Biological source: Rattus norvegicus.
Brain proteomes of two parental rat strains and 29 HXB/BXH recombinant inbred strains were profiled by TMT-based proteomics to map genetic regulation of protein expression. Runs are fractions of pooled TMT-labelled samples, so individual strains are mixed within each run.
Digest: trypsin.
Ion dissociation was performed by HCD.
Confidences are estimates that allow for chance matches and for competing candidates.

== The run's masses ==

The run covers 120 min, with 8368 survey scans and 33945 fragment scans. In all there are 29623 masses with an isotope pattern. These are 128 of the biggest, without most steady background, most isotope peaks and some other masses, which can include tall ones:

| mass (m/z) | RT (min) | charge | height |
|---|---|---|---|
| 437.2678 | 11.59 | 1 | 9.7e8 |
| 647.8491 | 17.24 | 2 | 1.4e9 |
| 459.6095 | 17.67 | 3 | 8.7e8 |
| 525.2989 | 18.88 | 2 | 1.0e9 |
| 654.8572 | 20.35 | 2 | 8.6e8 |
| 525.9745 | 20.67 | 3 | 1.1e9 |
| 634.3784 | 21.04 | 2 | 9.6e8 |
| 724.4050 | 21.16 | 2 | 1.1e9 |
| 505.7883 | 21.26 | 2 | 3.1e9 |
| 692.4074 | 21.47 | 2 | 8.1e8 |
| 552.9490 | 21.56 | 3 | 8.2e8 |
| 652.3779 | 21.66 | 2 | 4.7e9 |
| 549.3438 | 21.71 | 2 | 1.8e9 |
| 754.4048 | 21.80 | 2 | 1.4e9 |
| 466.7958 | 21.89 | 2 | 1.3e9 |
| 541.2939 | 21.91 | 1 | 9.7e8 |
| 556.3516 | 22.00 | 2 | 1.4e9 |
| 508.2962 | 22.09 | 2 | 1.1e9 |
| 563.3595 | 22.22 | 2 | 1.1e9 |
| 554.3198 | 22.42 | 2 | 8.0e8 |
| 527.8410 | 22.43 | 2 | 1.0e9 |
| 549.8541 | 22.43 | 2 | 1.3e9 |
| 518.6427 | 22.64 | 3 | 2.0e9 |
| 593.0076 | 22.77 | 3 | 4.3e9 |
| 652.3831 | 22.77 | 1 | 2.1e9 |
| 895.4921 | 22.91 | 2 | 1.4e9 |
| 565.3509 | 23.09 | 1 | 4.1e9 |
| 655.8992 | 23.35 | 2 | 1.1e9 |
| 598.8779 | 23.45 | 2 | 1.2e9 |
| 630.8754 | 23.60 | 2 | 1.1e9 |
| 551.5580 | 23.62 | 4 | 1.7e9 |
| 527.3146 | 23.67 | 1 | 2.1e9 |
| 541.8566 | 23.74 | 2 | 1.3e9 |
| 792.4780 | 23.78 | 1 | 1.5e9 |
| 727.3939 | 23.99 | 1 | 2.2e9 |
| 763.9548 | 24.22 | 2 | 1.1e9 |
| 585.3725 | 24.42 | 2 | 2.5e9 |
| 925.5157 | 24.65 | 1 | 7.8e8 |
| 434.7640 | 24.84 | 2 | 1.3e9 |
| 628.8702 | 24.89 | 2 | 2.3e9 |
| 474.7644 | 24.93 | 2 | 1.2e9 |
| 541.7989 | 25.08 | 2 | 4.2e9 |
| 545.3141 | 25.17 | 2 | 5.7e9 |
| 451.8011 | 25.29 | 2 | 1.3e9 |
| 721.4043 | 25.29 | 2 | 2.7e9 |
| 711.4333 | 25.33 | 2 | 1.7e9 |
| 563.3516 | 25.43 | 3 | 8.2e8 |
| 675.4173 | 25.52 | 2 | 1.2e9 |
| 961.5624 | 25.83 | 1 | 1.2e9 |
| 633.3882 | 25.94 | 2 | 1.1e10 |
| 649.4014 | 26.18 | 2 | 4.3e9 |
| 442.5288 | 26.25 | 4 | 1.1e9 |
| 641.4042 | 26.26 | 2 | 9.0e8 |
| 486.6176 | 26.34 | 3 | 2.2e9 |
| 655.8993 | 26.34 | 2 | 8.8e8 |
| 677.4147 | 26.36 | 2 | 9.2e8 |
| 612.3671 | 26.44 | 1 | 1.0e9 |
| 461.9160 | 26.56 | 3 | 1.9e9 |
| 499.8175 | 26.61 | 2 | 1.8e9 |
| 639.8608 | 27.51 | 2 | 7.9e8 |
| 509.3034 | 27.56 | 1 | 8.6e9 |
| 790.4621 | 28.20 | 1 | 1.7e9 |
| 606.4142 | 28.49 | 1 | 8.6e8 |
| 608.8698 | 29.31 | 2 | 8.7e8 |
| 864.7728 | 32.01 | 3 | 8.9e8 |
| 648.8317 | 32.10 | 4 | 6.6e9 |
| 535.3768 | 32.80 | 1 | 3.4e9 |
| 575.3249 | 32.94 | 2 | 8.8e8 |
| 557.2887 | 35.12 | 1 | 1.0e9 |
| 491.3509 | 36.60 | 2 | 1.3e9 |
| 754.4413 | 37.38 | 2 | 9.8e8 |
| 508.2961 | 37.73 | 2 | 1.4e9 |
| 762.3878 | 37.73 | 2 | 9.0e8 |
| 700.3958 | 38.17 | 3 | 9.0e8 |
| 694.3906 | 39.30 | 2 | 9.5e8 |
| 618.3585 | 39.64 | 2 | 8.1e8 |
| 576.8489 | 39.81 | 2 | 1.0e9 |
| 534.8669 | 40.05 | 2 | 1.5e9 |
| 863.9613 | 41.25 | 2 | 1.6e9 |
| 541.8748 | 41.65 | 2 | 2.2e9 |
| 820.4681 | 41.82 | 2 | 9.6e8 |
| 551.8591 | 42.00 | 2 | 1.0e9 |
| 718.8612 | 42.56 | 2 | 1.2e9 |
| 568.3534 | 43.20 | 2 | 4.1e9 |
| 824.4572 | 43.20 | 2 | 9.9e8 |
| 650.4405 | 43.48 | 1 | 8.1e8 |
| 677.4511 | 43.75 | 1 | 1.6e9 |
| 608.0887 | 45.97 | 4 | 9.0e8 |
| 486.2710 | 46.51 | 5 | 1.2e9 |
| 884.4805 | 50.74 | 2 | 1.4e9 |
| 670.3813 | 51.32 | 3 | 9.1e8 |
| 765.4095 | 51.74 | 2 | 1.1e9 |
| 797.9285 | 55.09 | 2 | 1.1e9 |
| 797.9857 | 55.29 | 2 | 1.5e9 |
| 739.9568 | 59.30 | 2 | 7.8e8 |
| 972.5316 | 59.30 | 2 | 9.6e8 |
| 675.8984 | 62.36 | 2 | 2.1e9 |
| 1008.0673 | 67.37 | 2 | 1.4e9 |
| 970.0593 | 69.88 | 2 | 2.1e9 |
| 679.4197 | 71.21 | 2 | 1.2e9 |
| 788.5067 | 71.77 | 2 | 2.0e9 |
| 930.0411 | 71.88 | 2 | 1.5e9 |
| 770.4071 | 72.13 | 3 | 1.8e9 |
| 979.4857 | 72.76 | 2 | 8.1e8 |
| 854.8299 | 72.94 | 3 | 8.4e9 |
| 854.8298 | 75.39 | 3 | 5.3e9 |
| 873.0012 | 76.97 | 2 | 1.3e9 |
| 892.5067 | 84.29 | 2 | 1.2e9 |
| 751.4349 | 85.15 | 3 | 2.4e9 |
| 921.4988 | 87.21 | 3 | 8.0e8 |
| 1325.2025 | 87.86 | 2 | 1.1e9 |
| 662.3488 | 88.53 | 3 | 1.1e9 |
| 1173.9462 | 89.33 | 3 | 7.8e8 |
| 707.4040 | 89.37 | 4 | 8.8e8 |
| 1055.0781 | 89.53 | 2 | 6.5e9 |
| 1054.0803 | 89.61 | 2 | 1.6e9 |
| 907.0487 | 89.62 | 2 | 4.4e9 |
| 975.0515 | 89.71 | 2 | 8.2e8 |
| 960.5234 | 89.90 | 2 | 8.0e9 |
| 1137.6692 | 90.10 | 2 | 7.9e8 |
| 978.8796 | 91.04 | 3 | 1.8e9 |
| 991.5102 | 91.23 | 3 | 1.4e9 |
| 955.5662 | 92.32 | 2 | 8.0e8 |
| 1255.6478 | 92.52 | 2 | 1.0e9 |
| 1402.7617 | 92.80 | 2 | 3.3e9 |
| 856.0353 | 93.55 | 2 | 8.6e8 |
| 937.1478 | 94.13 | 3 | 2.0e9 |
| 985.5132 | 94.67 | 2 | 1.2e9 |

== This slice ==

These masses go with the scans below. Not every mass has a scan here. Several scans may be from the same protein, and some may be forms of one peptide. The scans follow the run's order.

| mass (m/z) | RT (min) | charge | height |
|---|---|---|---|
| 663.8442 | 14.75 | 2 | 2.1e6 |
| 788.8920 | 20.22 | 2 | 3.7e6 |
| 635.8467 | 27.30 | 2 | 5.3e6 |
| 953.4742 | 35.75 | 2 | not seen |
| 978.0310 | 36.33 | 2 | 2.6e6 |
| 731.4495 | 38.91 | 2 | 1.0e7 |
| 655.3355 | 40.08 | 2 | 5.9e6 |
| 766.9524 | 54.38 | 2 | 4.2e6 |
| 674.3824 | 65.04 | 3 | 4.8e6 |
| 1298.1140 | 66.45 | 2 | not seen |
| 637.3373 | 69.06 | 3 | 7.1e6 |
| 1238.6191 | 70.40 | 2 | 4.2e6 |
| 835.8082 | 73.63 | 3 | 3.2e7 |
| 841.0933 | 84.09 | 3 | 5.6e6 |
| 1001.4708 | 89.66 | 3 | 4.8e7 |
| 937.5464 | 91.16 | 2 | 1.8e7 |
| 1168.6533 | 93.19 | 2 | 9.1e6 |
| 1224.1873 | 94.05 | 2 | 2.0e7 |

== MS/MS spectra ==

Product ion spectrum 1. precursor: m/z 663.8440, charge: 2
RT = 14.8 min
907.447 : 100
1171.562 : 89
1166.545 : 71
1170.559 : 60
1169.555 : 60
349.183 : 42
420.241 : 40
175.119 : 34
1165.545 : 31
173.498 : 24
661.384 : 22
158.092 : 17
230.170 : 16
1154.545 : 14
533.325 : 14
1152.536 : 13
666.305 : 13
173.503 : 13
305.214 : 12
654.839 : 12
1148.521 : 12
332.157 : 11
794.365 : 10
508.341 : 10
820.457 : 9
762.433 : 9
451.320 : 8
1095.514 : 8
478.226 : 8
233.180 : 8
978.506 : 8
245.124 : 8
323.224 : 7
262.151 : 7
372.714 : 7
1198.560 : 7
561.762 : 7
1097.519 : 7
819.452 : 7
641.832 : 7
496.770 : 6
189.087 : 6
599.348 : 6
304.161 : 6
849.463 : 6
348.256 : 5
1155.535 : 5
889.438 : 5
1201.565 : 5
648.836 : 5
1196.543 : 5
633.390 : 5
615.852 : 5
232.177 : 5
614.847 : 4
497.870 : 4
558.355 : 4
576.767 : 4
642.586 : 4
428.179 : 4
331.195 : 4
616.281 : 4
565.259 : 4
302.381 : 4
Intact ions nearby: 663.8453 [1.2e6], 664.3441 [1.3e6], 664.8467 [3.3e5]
Candidate peptides:
1. (tmtpro)-DLQTSESSR (0.99)
From: Serine/threonine-protein kinase 11-interacting protein (Stk11ip, A0A8I6AVQ2)
Assigned peaks:
- 158.092: y1-NH3+
- 175.119: y1+
- 245.124: y2-NH3+
- 262.151: y2+
- 305.214: tag ion
- 332.157: y3-NH3+
- 349.183: y3+
- 420.241: b1+
- 478.226: y4+
- 533.325: b2+
- 565.259: y5+
- 633.390: a3+
- 654.839: prec-H2O++
- 661.384: b3+
- 666.305: y6+
- 762.433: b4+
- 794.365: y7+
- 849.463: b5+
- 889.438: y8-H2O+
- 907.447: y8+
- 978.506: b6+

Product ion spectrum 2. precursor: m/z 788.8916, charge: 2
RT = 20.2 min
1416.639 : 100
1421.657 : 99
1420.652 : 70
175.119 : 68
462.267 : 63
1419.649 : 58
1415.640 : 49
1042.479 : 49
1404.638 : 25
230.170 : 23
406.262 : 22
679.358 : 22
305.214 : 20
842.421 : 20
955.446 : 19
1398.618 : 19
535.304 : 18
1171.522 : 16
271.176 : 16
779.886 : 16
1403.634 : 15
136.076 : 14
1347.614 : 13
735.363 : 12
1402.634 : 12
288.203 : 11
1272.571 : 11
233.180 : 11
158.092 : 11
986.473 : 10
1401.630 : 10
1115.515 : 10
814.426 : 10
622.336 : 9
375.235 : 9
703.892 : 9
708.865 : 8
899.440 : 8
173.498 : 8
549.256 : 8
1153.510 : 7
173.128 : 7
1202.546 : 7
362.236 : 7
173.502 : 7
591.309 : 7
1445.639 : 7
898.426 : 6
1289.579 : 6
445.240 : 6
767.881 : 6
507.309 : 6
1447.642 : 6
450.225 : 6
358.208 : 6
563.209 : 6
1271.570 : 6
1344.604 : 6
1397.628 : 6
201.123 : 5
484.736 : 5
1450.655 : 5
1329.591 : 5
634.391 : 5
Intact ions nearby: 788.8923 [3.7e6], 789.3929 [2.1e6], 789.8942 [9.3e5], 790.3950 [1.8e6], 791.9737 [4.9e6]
Candidate peptides:
1. (tmtpro)-TESGYGSESSLR (0.99)
From: Ceramide transfer protein (Cert1, D4ACN6)
Assigned peaks:
- 136.076: immonium Y
- 158.092: y1-NH3+
- 173.128: internal SL-CO
- 175.119: y1+
- 201.123: internal SL
- 271.176: y2-NH3+
- 288.203: y2+
- 305.214: tag ion
- 358.208: y3-NH3+
- 375.235: y3+
- 406.262: b1+
- 445.240: y4-NH3+
- 462.267: y4+
- 507.309: a2+
- 535.304: b2+
- 591.309: y5+
- 622.336: b3+
- 679.358: b4+
- 735.363: y7+
- 779.886: prec-H2O++
- 814.426: a5+
- 842.421: b5+
- 898.426: y8+
- 899.440: b6+
- 955.446: y9+
- 986.473: b7+
- 1042.479: y10+
- 1115.515: b8+
- 1153.510: y11-H2O+
- 1171.522: y11+
- 1202.546: b9+
- 1271.570: b10-H2O+
- 1289.579: b10+

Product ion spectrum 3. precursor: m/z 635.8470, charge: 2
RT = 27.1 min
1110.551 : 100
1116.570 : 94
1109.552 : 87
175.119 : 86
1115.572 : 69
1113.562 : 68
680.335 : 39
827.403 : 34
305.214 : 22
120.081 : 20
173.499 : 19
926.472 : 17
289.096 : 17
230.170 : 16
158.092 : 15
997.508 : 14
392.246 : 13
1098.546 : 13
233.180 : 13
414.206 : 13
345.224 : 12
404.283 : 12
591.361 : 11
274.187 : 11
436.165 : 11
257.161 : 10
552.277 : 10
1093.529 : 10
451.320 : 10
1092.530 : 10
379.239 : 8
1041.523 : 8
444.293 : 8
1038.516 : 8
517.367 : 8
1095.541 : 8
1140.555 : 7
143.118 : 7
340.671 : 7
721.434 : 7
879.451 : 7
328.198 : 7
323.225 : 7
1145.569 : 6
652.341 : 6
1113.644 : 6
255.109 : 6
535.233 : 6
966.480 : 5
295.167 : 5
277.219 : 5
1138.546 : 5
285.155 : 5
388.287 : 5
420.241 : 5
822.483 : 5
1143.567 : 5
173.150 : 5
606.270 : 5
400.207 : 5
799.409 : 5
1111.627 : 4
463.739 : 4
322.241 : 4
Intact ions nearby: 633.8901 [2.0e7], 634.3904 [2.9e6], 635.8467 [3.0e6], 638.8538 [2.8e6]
Candidate peptides:
1. (tmtpro)-SC(cam)QFVAVR (0.99)
From: Bifunctional glutamate/proline--tRNA ligase (Eprs1, A0A8I6GJ92)
Assigned peaks:
- 120.081: immonium F
- 158.092: y1-NH3+
- 175.119: y1+
- 257.161: y2-NH3+
- 274.187: y2+
- 305.214: tag ion
- 328.198: y3-NH3+
- 345.224: y3+
- 392.246: b1+
- 436.165: internal C(cam)QF
- 444.293: y4+
- 535.233: internal C(cam)QFV
- 552.277: b2+
- 591.361: y5+
- 652.341: a3+
- 680.335: b3+
- 799.409: a4+
- 827.403: b4+
- 879.451: y7+
- 926.472: b5+
- 997.508: b6+

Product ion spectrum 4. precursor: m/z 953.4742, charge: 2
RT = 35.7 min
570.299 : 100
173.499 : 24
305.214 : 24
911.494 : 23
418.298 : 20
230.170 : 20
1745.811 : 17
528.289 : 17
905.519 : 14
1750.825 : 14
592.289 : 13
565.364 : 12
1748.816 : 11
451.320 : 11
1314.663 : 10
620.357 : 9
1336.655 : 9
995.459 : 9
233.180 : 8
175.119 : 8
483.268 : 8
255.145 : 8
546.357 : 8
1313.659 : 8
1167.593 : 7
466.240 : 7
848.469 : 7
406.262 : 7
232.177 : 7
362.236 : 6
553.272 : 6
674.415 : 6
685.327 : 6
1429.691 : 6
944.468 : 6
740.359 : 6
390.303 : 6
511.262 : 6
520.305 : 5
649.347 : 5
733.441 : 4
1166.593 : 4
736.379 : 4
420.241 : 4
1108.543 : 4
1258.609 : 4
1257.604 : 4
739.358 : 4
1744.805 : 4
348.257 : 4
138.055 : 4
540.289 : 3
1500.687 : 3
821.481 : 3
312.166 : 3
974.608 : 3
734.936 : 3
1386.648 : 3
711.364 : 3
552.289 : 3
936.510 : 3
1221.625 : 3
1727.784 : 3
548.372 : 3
Candidate peptides:
1. (tmtpro)-TNESGSDLLDSPGGPR (0.99)
From: Oxysterol-binding protein (Osbpl5, A0A8I5ZYG1)
Assigned peaks:
- 175.119: y1+
- 255.145: y2-NH3+
- 305.214: tag ion
- 312.166: y3-NH3+
- 406.262: b1+
- 466.240: y5-NH3+
- 483.268: y5+
- 520.305: b2+
- 552.289: y6-H2O+
- 553.272: y6-NH3+
- 570.299: y6+
- 649.347: b3+
- 685.327: y7+
- 736.379: b4+
- 911.494: y9+
- 944.468: prec-H2O++
- 995.459: b7+
- 1108.543: b8+
- 1221.625: b9+
- 1257.604: y13+
- 1258.609: y13+ iso1
- 1336.655: b10+
- 1386.648: y14+
- 1500.687: y15+

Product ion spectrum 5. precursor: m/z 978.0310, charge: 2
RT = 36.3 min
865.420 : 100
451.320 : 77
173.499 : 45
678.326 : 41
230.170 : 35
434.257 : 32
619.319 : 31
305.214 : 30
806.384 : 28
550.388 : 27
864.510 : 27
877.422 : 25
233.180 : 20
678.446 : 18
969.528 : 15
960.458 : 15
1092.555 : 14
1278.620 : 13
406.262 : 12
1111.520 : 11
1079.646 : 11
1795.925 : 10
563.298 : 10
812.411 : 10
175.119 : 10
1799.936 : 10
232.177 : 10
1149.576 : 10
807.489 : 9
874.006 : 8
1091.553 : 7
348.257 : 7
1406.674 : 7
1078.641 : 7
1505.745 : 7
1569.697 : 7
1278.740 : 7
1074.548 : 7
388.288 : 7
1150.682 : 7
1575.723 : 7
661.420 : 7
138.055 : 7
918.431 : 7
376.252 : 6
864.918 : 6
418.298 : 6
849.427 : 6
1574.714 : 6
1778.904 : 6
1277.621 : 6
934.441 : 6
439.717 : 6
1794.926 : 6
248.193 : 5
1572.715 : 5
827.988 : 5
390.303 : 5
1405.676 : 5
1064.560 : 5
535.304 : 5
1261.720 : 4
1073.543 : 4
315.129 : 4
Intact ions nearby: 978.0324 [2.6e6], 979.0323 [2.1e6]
Candidate peptides:
1. (tmtpro)-EEDQATLGEQVK(tmtpro) (0.99)
From: Serine/Arginine-related protein 53 (Rsrc1, Q5PPJ2)
Assigned peaks:
- 305.214: tag ion
- 315.129: internal DQA
- 406.262: a1+
- 434.257: b1+
- 451.320: y1+
- 535.304: a2+
- 550.388: y2+
- 563.298: b2+
- 661.420: y3-NH3+
- 678.326: b3+
- 678.446: y3+
- 806.384: b4+
- 807.489: y4+
- 849.427: a5+
- 864.510: y5+
- 877.422: b5+
- 960.458: b6-H2O+
- 1073.543: b7-H2O+
- 1078.641: y7+
- 1091.553: b7+
- 1277.621: b9+
- 1405.676: b10+
- 1406.674: b10+ iso1

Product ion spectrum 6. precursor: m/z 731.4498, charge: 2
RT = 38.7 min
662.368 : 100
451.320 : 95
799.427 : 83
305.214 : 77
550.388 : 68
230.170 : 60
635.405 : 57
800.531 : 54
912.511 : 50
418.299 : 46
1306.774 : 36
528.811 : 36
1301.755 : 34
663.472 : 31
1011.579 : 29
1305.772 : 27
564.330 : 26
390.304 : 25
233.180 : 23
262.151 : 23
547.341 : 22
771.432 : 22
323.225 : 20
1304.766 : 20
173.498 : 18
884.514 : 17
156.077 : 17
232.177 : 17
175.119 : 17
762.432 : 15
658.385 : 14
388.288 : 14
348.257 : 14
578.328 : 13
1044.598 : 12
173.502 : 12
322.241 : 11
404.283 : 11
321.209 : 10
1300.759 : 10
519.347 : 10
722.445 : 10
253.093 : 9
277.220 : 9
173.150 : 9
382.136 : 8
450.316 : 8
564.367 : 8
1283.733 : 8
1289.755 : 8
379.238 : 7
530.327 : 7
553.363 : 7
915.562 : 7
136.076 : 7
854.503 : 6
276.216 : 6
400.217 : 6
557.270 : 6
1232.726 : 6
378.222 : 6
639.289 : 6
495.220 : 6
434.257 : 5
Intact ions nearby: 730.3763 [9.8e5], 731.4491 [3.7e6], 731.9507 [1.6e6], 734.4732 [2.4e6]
Candidate peptides:
1. (tmtpro)-IEDHIVK(tmtpro) (0.99)
From: Insulin-degrading enzyme (Ide, P35559)
Assigned peaks:
- 253.093: internal DH
- 305.214: tag ion
- 382.136: internal EDH
- 390.304: a1+
- 400.217: b4++
- 418.299: b1+
- 451.320: y1+
- 495.220: internal EDHI
- 519.347: a2+
- 547.341: b2+
- 550.388: y2+
- 662.368: b3+
- 663.472: y3+
- 722.445: prec-H2O++
- 771.432: a4+
- 799.427: b4+
- 800.531: y4+
- 884.514: a5+
- 912.511: b5+
- 915.562: y5+
- 1011.579: b6+
- 1044.598: y6+

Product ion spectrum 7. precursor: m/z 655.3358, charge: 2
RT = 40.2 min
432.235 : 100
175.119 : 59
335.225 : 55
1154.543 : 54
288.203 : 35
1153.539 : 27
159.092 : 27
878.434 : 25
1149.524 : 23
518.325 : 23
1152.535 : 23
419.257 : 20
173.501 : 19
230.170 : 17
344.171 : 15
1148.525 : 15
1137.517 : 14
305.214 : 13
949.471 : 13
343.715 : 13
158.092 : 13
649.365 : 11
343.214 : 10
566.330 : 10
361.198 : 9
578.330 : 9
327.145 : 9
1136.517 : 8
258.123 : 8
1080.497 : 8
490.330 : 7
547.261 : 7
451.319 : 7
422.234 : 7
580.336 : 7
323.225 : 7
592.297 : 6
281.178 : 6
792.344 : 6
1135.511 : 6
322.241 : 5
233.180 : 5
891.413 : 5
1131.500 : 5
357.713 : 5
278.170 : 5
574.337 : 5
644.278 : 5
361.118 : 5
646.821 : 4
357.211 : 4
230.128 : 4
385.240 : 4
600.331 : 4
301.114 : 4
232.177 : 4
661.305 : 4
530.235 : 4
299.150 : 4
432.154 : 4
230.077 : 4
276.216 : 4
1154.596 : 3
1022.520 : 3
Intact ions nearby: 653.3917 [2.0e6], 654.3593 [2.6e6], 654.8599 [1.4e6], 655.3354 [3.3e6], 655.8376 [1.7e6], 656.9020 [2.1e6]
Candidate peptides:
1. (tmtpro)-NVMNDAWR (0.99)
From: Insulin-degrading enzyme (Ide, P35559)
Assigned peaks:
- 158.092: y1-NH3+
- 159.092: immonium W
- 175.119: y1+
- 230.077: internal ND
- 230.128: internal AW-CO
- 258.123: internal AW
- 301.114: internal NDA
- 305.214: tag ion
- 344.171: y2-NH3+
- 361.118: internal MND
- 361.198: y2+
- 419.257: b1+
- 432.154: internal MNDA
- 432.235: y3+
- 490.330: a2+
- 518.325: b2+
- 530.235: y4-NH3+
- 547.261: y4+
- 644.278: y5-NH3+
- 646.821: prec-NH3++
- 649.365: b3+
- 661.305: y5+
- 792.344: y6+
- 878.434: b5+
- 891.413: y7+
- 949.471: b6+

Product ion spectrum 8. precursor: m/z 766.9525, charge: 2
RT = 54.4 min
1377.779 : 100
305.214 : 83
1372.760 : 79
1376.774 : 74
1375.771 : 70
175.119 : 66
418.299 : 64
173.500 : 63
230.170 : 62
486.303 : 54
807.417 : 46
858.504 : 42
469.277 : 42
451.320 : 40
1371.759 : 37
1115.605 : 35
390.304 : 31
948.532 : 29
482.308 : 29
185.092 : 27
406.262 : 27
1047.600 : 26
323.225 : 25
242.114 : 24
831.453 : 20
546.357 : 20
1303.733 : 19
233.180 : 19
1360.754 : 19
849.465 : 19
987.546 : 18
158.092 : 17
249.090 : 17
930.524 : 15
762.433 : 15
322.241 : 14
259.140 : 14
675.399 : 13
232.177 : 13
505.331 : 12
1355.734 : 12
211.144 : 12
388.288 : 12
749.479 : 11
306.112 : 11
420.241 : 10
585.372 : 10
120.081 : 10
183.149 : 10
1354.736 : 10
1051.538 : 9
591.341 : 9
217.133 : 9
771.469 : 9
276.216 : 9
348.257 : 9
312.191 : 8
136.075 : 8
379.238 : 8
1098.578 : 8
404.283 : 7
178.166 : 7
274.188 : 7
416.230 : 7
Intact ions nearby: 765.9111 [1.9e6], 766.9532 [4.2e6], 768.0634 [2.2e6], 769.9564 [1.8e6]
Candidate peptides:
1. (tmtpro)-LQESSVVPLTR (0.99)
From: 8-oxo-dGDP phosphatase NUDT18 (Nudt18, Q641Y7)
Assigned peaks:
- 158.092: y1-NH3+
- 175.119: y1+
- 259.140: y2-NH3+
- 305.214: tag ion
- 312.191: internal PLT
- 390.304: a1+
- 418.299: b1+
- 469.277: y4-NH3+
- 486.303: y4+
- 546.357: b2+
- 585.372: y5+
- 675.399: b3+
- 762.433: b4+
- 771.469: y7+
- 831.453: b5-H2O+
- 849.465: b5+
- 858.504: y8+
- 930.524: b6-H2O+
- 948.532: b6+
- 987.546: y9+
- 1047.600: b7+
- 1098.578: y10-NH3+
- 1115.605: y10+

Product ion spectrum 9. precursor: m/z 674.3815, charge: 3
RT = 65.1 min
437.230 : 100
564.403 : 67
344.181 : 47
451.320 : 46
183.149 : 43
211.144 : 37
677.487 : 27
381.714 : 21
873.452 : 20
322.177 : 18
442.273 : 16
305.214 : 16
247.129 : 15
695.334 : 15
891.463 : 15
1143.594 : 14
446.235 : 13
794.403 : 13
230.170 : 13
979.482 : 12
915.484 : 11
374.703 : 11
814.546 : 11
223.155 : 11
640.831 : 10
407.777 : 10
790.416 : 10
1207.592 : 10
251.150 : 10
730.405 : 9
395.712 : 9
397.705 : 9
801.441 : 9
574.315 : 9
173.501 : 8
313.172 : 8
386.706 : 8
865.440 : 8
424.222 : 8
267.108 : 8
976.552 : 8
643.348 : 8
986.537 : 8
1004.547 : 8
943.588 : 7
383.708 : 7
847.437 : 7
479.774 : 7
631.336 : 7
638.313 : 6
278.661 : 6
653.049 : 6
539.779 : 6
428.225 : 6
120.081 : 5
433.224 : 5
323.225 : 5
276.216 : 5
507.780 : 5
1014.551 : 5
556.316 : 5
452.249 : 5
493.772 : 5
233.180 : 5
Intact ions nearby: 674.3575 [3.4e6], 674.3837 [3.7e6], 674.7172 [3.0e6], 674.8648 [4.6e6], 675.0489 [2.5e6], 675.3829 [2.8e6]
Candidate peptides:
1. (tmtpro)-M(ox)ADGVANVEHILK(tmtpro) (0.99)
From: 5'-nucleotidase (Nt5c3a, A6K120)
Assigned peaks:
- 305.214: tag ion
- 407.777: y4++
- 451.320: y1+
- 452.249: b1+
- 564.403: y2+
- 574.315: b3-CH4SO+
- 631.336: b4-CH4SO+
- 638.313: b3+
- 653.049: prec-CH4SO+++
- 677.487: y3+
- 695.334: b4+
- 730.405: b5-CH4SO+
- 794.403: b5+
- 801.441: b6-CH4SO+
- 814.546: y4+
- 847.437: b6-H2O+
- 865.440: b6+
- 915.484: b7-CH4SO+
- 943.588: y5+
- 979.482: b7+
- 1014.551: b8-CH4SO+
- 1143.594: b9-CH4SO+
- 1207.592: b9+

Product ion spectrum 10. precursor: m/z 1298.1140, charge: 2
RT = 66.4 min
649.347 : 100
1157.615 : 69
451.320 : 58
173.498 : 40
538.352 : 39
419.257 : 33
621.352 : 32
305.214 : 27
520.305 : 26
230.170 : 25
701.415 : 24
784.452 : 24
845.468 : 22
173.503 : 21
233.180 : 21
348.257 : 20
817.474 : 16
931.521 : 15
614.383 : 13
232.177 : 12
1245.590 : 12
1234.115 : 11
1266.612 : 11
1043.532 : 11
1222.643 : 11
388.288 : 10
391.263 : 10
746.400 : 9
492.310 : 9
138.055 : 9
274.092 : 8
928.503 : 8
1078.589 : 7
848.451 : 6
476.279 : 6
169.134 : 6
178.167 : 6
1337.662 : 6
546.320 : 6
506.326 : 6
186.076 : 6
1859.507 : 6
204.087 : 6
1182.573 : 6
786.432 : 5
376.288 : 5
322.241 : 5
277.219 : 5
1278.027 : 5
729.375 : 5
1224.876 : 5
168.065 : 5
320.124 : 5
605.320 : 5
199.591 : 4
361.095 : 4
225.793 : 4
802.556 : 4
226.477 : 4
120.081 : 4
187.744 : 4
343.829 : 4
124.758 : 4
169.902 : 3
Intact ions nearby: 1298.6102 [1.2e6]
Candidate peptides:
1. (tmtpro)-NTEPVM(ox)DSDGSFFM(ox)YSK(tmtpro) (0.99)
From: Ig gamma-2B chain C region (Igh-1a, P20761)
Assigned peaks:
- 120.081: immonium F
- 305.214: tag ion
- 391.263: a1+
- 419.257: b1+
- 451.320: y1+
- 492.310: a2+
- 520.305: b2+
- 538.352: y2+
- 621.352: a3+
- 649.347: b3+
- 701.415: y3+
- 729.375: b4-NH3+
- 746.400: b4+
- 784.452: y4-CH4SO+
- 817.474: a5+
- 845.468: b5+
- 848.451: y4+
- 928.503: b6-CH4SO+
- 931.521: y5-CH4SO+
- 1043.532: b7-CH4SO+
- 1078.589: y6-CH4SO+
- 1222.643: y8-CH4SO+
- 1245.590: b9-CH4SO+
- 1337.662: y9-CH4SO+

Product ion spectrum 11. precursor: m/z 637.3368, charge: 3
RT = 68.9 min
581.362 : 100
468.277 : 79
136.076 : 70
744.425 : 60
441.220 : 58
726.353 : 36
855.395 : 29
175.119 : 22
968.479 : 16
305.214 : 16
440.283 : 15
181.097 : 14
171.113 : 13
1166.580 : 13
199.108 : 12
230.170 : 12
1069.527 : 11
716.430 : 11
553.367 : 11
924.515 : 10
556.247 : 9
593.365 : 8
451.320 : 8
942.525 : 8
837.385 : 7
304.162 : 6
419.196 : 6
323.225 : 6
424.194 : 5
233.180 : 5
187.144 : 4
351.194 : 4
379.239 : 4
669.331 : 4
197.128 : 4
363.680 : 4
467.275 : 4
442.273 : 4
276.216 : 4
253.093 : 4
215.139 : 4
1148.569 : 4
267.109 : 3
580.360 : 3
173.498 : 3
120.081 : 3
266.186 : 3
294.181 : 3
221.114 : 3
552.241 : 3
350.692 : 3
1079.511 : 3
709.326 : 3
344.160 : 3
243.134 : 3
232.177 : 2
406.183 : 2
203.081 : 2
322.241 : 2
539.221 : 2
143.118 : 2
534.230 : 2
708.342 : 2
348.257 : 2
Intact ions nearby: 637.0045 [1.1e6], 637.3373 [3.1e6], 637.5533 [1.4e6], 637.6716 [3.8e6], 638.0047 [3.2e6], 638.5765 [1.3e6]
Candidate peptides:
1. (tmtpro)-YIYPTIEGLDHER (0.99)
From: NBAS subunit of NRZ tethering complex (Nbas, F1M0U5)
Assigned peaks:
- 136.076: immonium Y
- 143.118: internal GL-CO
- 171.113: internal GL
- 175.119: y1+
- 181.097: internal PT-H2O
- 187.144: internal TI-CO
- 197.128: internal TI-H2O
- 199.108: internal PT
- 215.139: internal TI
- 221.114: y3++
- 243.134: internal IE
- 253.093: internal DH
- 267.109: internal HE
- 304.162: y2+
- 305.214: tag ion
- 363.680: y6++
- 419.196: y7-H2O++
- 424.194: y3-NH3+
- 440.283: a1+
- 441.220: y3+
- 468.277: b1+
- 539.221: y4-NH3+
- 553.367: a2+
- 556.247: y4+
- 581.362: b2+
- 669.331: y5+
- 708.342: y6-H2O+
- 709.326: y6-NH3+
- 716.430: a3+
- 726.353: y6+
- 744.425: b3+
- 837.385: y7-H2O+
- 855.395: y7+
- 924.515: b5-H2O+
- 942.525: b5+
- 968.479: y8+
- 1069.527: y9+
- 1148.569: y10-H2O+
- 1166.580: y10+

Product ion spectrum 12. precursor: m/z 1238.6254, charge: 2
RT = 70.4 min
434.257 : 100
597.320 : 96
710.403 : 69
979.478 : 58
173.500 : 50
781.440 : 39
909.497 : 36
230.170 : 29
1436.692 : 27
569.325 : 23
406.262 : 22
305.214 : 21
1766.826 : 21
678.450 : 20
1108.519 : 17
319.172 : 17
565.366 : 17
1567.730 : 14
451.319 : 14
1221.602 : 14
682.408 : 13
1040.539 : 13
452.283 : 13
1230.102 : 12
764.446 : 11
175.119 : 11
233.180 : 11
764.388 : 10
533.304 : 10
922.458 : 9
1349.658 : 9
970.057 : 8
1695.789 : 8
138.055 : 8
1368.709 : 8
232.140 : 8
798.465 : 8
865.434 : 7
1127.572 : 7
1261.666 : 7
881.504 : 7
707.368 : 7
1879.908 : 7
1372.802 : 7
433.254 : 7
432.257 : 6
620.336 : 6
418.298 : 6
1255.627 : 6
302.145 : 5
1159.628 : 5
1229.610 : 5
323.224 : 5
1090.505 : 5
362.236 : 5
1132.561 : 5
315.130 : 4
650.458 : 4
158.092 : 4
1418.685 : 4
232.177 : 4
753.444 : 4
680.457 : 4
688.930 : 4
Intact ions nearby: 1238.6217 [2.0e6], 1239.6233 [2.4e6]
Candidate peptides:
1. (tmtpro)-EYIAQMSQLEGGTGSSTISGR (0.90)
From: Kinase D-interacting substrate of 220 kDa (Kidins220, Q9EQG6)
Assigned peaks:
- 158.092: y1-NH3+
- 175.119: y1+
- 232.140: y2+
- 302.145: y3-NH3+
- 305.214: tag ion
- 319.172: y3+
- 406.262: a1+
- 432.257: y4+
- 434.257: b1+
- 533.304: y5+
- 569.325: a2+
- 597.320: b2+
- 620.336: y6+
- 682.408: a3+
- 707.368: y7+
- 710.403: b3+
- 753.444: a4+
- 764.388: y8+
- 781.440: b4+
- 865.434: y9+
- 881.504: a5+
- 909.497: b5+
- 922.458: y10+
- 979.478: y11+
- 1040.539: b6+
- 1090.505: y12-H2O+
- 1108.519: y12+
- 1127.572: b7+
- 1221.602: y13+
- 1229.610: prec-H2O++
- 1230.102: prec-NH3++
- 1255.627: b8+
- 1349.658: y14+
- 1368.709: b9+
- 1418.685: y15-H2O+
- 1436.692: y15+
- 1567.730: y16+
- 1695.789: y17+
- 1766.826: y18+
- 1879.908: y19+

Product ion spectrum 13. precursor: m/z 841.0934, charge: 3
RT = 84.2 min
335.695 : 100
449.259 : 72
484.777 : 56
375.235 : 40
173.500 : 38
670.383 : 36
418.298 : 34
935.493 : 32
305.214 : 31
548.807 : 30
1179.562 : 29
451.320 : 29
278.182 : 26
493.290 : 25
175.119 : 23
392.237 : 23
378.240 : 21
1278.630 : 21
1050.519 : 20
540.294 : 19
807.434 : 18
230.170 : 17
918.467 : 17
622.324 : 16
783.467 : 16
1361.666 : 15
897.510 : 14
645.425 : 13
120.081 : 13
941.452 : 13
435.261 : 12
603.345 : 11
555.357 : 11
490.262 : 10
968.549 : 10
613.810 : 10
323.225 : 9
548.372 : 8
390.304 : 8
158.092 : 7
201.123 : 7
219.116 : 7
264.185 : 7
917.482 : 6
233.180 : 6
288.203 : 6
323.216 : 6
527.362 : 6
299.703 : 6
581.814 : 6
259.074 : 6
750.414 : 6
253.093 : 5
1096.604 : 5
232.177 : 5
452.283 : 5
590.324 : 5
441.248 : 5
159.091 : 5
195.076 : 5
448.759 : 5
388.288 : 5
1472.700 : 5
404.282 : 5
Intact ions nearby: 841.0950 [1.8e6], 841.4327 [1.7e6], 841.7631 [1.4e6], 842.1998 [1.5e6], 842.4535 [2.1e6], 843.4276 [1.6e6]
Candidate peptides:
1. (tmtpro)-LHDINAQM(ox)VEDQGFLDSLR (0.99)
From: AP-2 complex subunit beta (Ap2b1, P62944)
Assigned peaks:
- 120.081: immonium F
- 158.092: y1-NH3+
- 175.119: y1+
- 201.123: internal SL
- 253.093: internal HD
- 278.182: b2++
- 288.203: y2+
- 305.214: tag ion
- 335.695: b3++
- 375.235: y3+
- 390.304: a1+
- 392.237: b4++
- 418.298: b1+
- 449.259: b5++
- 484.777: b6++
- 490.262: y4+
- 527.362: a2+
- 540.294: b7-NH3++
- 548.807: b7++
- 555.357: b2+
- 603.345: y5+
- 613.810: b8-NH3++
- 622.324: b8++
- 670.383: b3+
- 750.414: y6+
- 783.467: b4+
- 807.434: y7+
- 897.510: b5+
- 917.482: y8-H2O+
- 918.467: y8-NH3+
- 935.493: y8+
- 968.549: b6+
- 1050.519: y9+
- 1096.604: b7+
- 1179.562: y10+
- 1278.630: y11+
- 1361.666: y12-CH4SO+

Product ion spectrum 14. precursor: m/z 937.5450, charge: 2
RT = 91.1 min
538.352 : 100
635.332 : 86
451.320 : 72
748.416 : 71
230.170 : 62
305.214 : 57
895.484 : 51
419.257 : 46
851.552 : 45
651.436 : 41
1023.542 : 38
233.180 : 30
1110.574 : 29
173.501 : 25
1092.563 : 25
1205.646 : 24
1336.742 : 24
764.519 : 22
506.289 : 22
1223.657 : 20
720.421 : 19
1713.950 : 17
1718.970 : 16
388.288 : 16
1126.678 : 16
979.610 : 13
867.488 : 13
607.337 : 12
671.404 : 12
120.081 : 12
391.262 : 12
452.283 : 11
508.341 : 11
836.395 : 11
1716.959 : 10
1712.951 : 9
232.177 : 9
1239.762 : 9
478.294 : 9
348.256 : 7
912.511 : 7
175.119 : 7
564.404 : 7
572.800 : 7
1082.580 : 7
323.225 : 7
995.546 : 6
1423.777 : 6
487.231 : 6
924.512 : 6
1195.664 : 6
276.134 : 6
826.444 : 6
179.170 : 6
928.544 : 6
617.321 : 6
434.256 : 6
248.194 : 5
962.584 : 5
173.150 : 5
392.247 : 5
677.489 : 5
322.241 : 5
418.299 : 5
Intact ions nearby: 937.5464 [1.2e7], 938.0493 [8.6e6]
Candidate peptides:
1. (tmtpro)-NSELFQSLISK(tmtpro) (0.99)
From: Potassium channel tetramerization domain containing 8 (Kctd8, A0ABK0LAW4)
Assigned peaks:
- 120.081: immonium F
- 276.134: internal FQ
- 305.214: tag ion
- 391.262: a1+
- 419.257: b1+
- 451.320: y1+
- 478.294: a2+
- 506.289: b2+
- 538.352: y2+
- 607.337: a3+
- 617.321: b3-H2O+
- 635.332: b3+
- 651.436: y3+
- 720.421: a4+
- 748.416: b4+
- 764.519: y4+
- 851.552: y5+
- 867.488: a5+
- 895.484: b5+
- 928.544: prec-H2O++
- 962.584: y6-NH3+
- 979.610: y6+
- 995.546: a6+
- 1023.542: b6+
- 1082.580: a7+
- 1092.563: b7-H2O+
- 1110.574: b7+
- 1126.678: y7+
- 1195.664: a8+
- 1205.646: b8-H2O+
- 1223.657: b8+
- 1239.762: y8+
- 1336.742: b9+
- 1423.777: b10+

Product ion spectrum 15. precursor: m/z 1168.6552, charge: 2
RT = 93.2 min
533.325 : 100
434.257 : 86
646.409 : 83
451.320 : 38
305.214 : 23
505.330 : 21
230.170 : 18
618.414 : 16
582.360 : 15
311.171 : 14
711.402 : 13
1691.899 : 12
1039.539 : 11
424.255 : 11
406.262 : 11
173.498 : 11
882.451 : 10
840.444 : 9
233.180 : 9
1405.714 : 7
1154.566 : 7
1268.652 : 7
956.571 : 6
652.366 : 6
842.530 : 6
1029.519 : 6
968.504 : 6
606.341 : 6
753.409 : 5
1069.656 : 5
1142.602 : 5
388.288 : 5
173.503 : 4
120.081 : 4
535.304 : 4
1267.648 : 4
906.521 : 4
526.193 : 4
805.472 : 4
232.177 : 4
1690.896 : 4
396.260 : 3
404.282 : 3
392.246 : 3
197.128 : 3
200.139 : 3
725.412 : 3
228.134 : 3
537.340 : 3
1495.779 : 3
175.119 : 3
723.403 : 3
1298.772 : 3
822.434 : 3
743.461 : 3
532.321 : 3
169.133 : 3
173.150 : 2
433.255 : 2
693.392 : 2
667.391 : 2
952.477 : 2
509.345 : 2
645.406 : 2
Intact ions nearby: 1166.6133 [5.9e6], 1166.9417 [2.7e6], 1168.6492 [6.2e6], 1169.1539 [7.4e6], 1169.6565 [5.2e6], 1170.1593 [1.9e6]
Candidate peptides:
1. (tmtpro)-EVIPVNILDAQEEMK(tmtpro) (0.99)
From: Bifunctional glutamate/proline--tRNA ligase (Eprs1, A0A8I6GJ92)
Assigned peaks:
- 169.133: internal PV-CO
- 197.128: internal PV
- 200.139: internal NI-CO
- 228.134: internal NI
- 305.214: tag ion
- 311.171: internal PVN
- 406.262: a1+
- 424.255: internal IPVN
- 434.257: b1+
- 451.320: y1+
- 505.330: a2+
- 533.325: b2+
- 537.340: internal PVNIL
- 582.360: y2+
- 618.414: a3+
- 646.409: b3+
- 652.366: internal PVNILD
- 693.392: y3-H2O+
- 711.402: y3+
- 743.461: b4+
- 822.434: y4-H2O+
- 840.444: y4+
- 842.530: b5+
- 956.571: b6+
- 968.504: y5+
- 1039.539: y6+
- 1069.656: b7+
- 1154.566: y7+
- 1267.648: y8+
- 1690.896: y12+

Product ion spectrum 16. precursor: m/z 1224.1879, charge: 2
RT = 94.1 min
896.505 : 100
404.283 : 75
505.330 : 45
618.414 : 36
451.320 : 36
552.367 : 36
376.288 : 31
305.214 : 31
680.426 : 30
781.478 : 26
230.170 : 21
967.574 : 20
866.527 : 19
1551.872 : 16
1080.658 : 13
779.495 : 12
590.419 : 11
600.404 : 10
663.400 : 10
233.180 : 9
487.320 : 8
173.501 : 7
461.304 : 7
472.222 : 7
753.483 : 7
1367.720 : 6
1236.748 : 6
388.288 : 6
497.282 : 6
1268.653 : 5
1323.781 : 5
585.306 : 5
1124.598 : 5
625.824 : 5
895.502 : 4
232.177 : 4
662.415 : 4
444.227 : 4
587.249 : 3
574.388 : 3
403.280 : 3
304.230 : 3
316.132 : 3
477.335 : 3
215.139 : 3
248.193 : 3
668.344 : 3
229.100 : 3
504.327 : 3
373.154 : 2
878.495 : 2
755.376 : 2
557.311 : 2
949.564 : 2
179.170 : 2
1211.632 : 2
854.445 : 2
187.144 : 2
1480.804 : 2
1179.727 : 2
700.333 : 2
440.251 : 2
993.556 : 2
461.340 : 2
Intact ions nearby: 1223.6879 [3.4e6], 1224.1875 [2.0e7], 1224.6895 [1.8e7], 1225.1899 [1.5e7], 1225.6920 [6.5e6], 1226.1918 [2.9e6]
Candidate peptides:
1. (tmtpro)-VTLYDPMSGVLTSVQTK(tmtpro) (0.99)
From: E3 ubiquitin-protein ligase NEDD4 (Nedd4, Q62940)
Assigned peaks:
- 187.144: internal TL-CO
- 215.139: internal TL
- 229.100: internal PM
- 305.214: tag ion
- 316.132: internal PMS
- 373.154: internal PMSG
- 376.288: a1+
- 404.283: b1+
- 451.320: y1+
- 472.222: internal PMSGV
- 477.335: a2+
- 487.320: b2-H2O+
- 505.330: b2+
- 552.367: y2+
- 585.306: internal PMSGVL
- 590.419: a3+
- 600.404: b3-H2O+
- 618.414: b3+
- 662.415: y3-H2O+
- 663.400: y3-NH3+
- 680.426: y3+
- 753.483: a4+
- 779.495: y4+
- 781.478: b4+
- 866.527: y5+
- 878.495: b5-H2O+
- 896.505: b5+
- 949.564: y6-H2O+
- 967.574: y6+
- 993.556: b6+
- 1080.658: y7+
- 1124.598: b7+
- 1179.727: y8+
- 1211.632: b8+
- 1236.748: y9+
- 1268.653: b9+
- 1323.781: y10+
- 1367.720: b10+
- 1480.804: b11+
- 1551.872: y12+

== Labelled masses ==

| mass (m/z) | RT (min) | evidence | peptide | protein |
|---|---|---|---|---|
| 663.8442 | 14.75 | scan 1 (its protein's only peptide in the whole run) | (tmtpro)-DLQTSESSR | Stk11ip (rests on one peptide) |
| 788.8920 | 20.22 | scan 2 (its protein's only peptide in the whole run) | (tmtpro)-TESGYGSESSLR | Cert1 (rests on one peptide) |
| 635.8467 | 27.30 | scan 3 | (tmtpro)-SC(cam)QFVAVR | Eprs1 |
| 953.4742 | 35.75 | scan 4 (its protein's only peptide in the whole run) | (tmtpro)-TNESGSDLLDSPGGPR | Osbpl5 (rests on one peptide) |
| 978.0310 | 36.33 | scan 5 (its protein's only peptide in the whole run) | (tmtpro)-EEDQATLGEQVK(tmtpro) | Rsrc1 (rests on one peptide) |
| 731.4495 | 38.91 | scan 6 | (tmtpro)-IEDHIVK(tmtpro) | Ide |
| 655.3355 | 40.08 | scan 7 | (tmtpro)-NVMNDAWR | Ide |
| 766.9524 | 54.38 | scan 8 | (tmtpro)-LQESSVVPLTR | Nudt18 |
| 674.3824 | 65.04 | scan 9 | (tmtpro)-M(ox)ADGVANVEHILK(tmtpro) | Nt5c3a |
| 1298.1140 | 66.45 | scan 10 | (tmtpro)-NTEPVM(ox)DSDGSFFM(ox)YSK(tmtpro) | Igh-1a |
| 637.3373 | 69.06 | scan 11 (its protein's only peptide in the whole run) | (tmtpro)-YIYPTIEGLDHER | Nbas (rests on one peptide) |
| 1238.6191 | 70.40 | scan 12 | (tmtpro)-EYIAQMSQLEGGTGSSTISGR | Kidins220 |
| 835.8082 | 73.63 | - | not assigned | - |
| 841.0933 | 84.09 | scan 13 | (tmtpro)-LHDINAQM(ox)VEDQGFLDSLR | Ap2b1 |
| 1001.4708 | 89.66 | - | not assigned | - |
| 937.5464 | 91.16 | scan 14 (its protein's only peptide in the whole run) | (tmtpro)-NSELFQSLISK(tmtpro) | Kctd8 (rests on one peptide) |
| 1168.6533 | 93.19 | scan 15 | (tmtpro)-EVIPVNILDAQEEMK(tmtpro) | Eprs1 |
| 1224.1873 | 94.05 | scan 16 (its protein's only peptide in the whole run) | (tmtpro)-VTLYDPMSGVLTSVQTK(tmtpro) | Nedd4 (rests on one peptide) |

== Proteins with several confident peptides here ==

- Scans 3 and 15: 2 peptides of Bifunctional glutamate/proline--tRNA ligase (Eprs1, A0A8I6GJ92). These scans cover residues 521-535 and 1383-1390 of its 1519 residues.
- Scans 6 and 7: 2 peptides of Insulin-degrading enzyme (Ide, P35559). These scans cover residues 50-56 and 193-200 of its 1019 residues.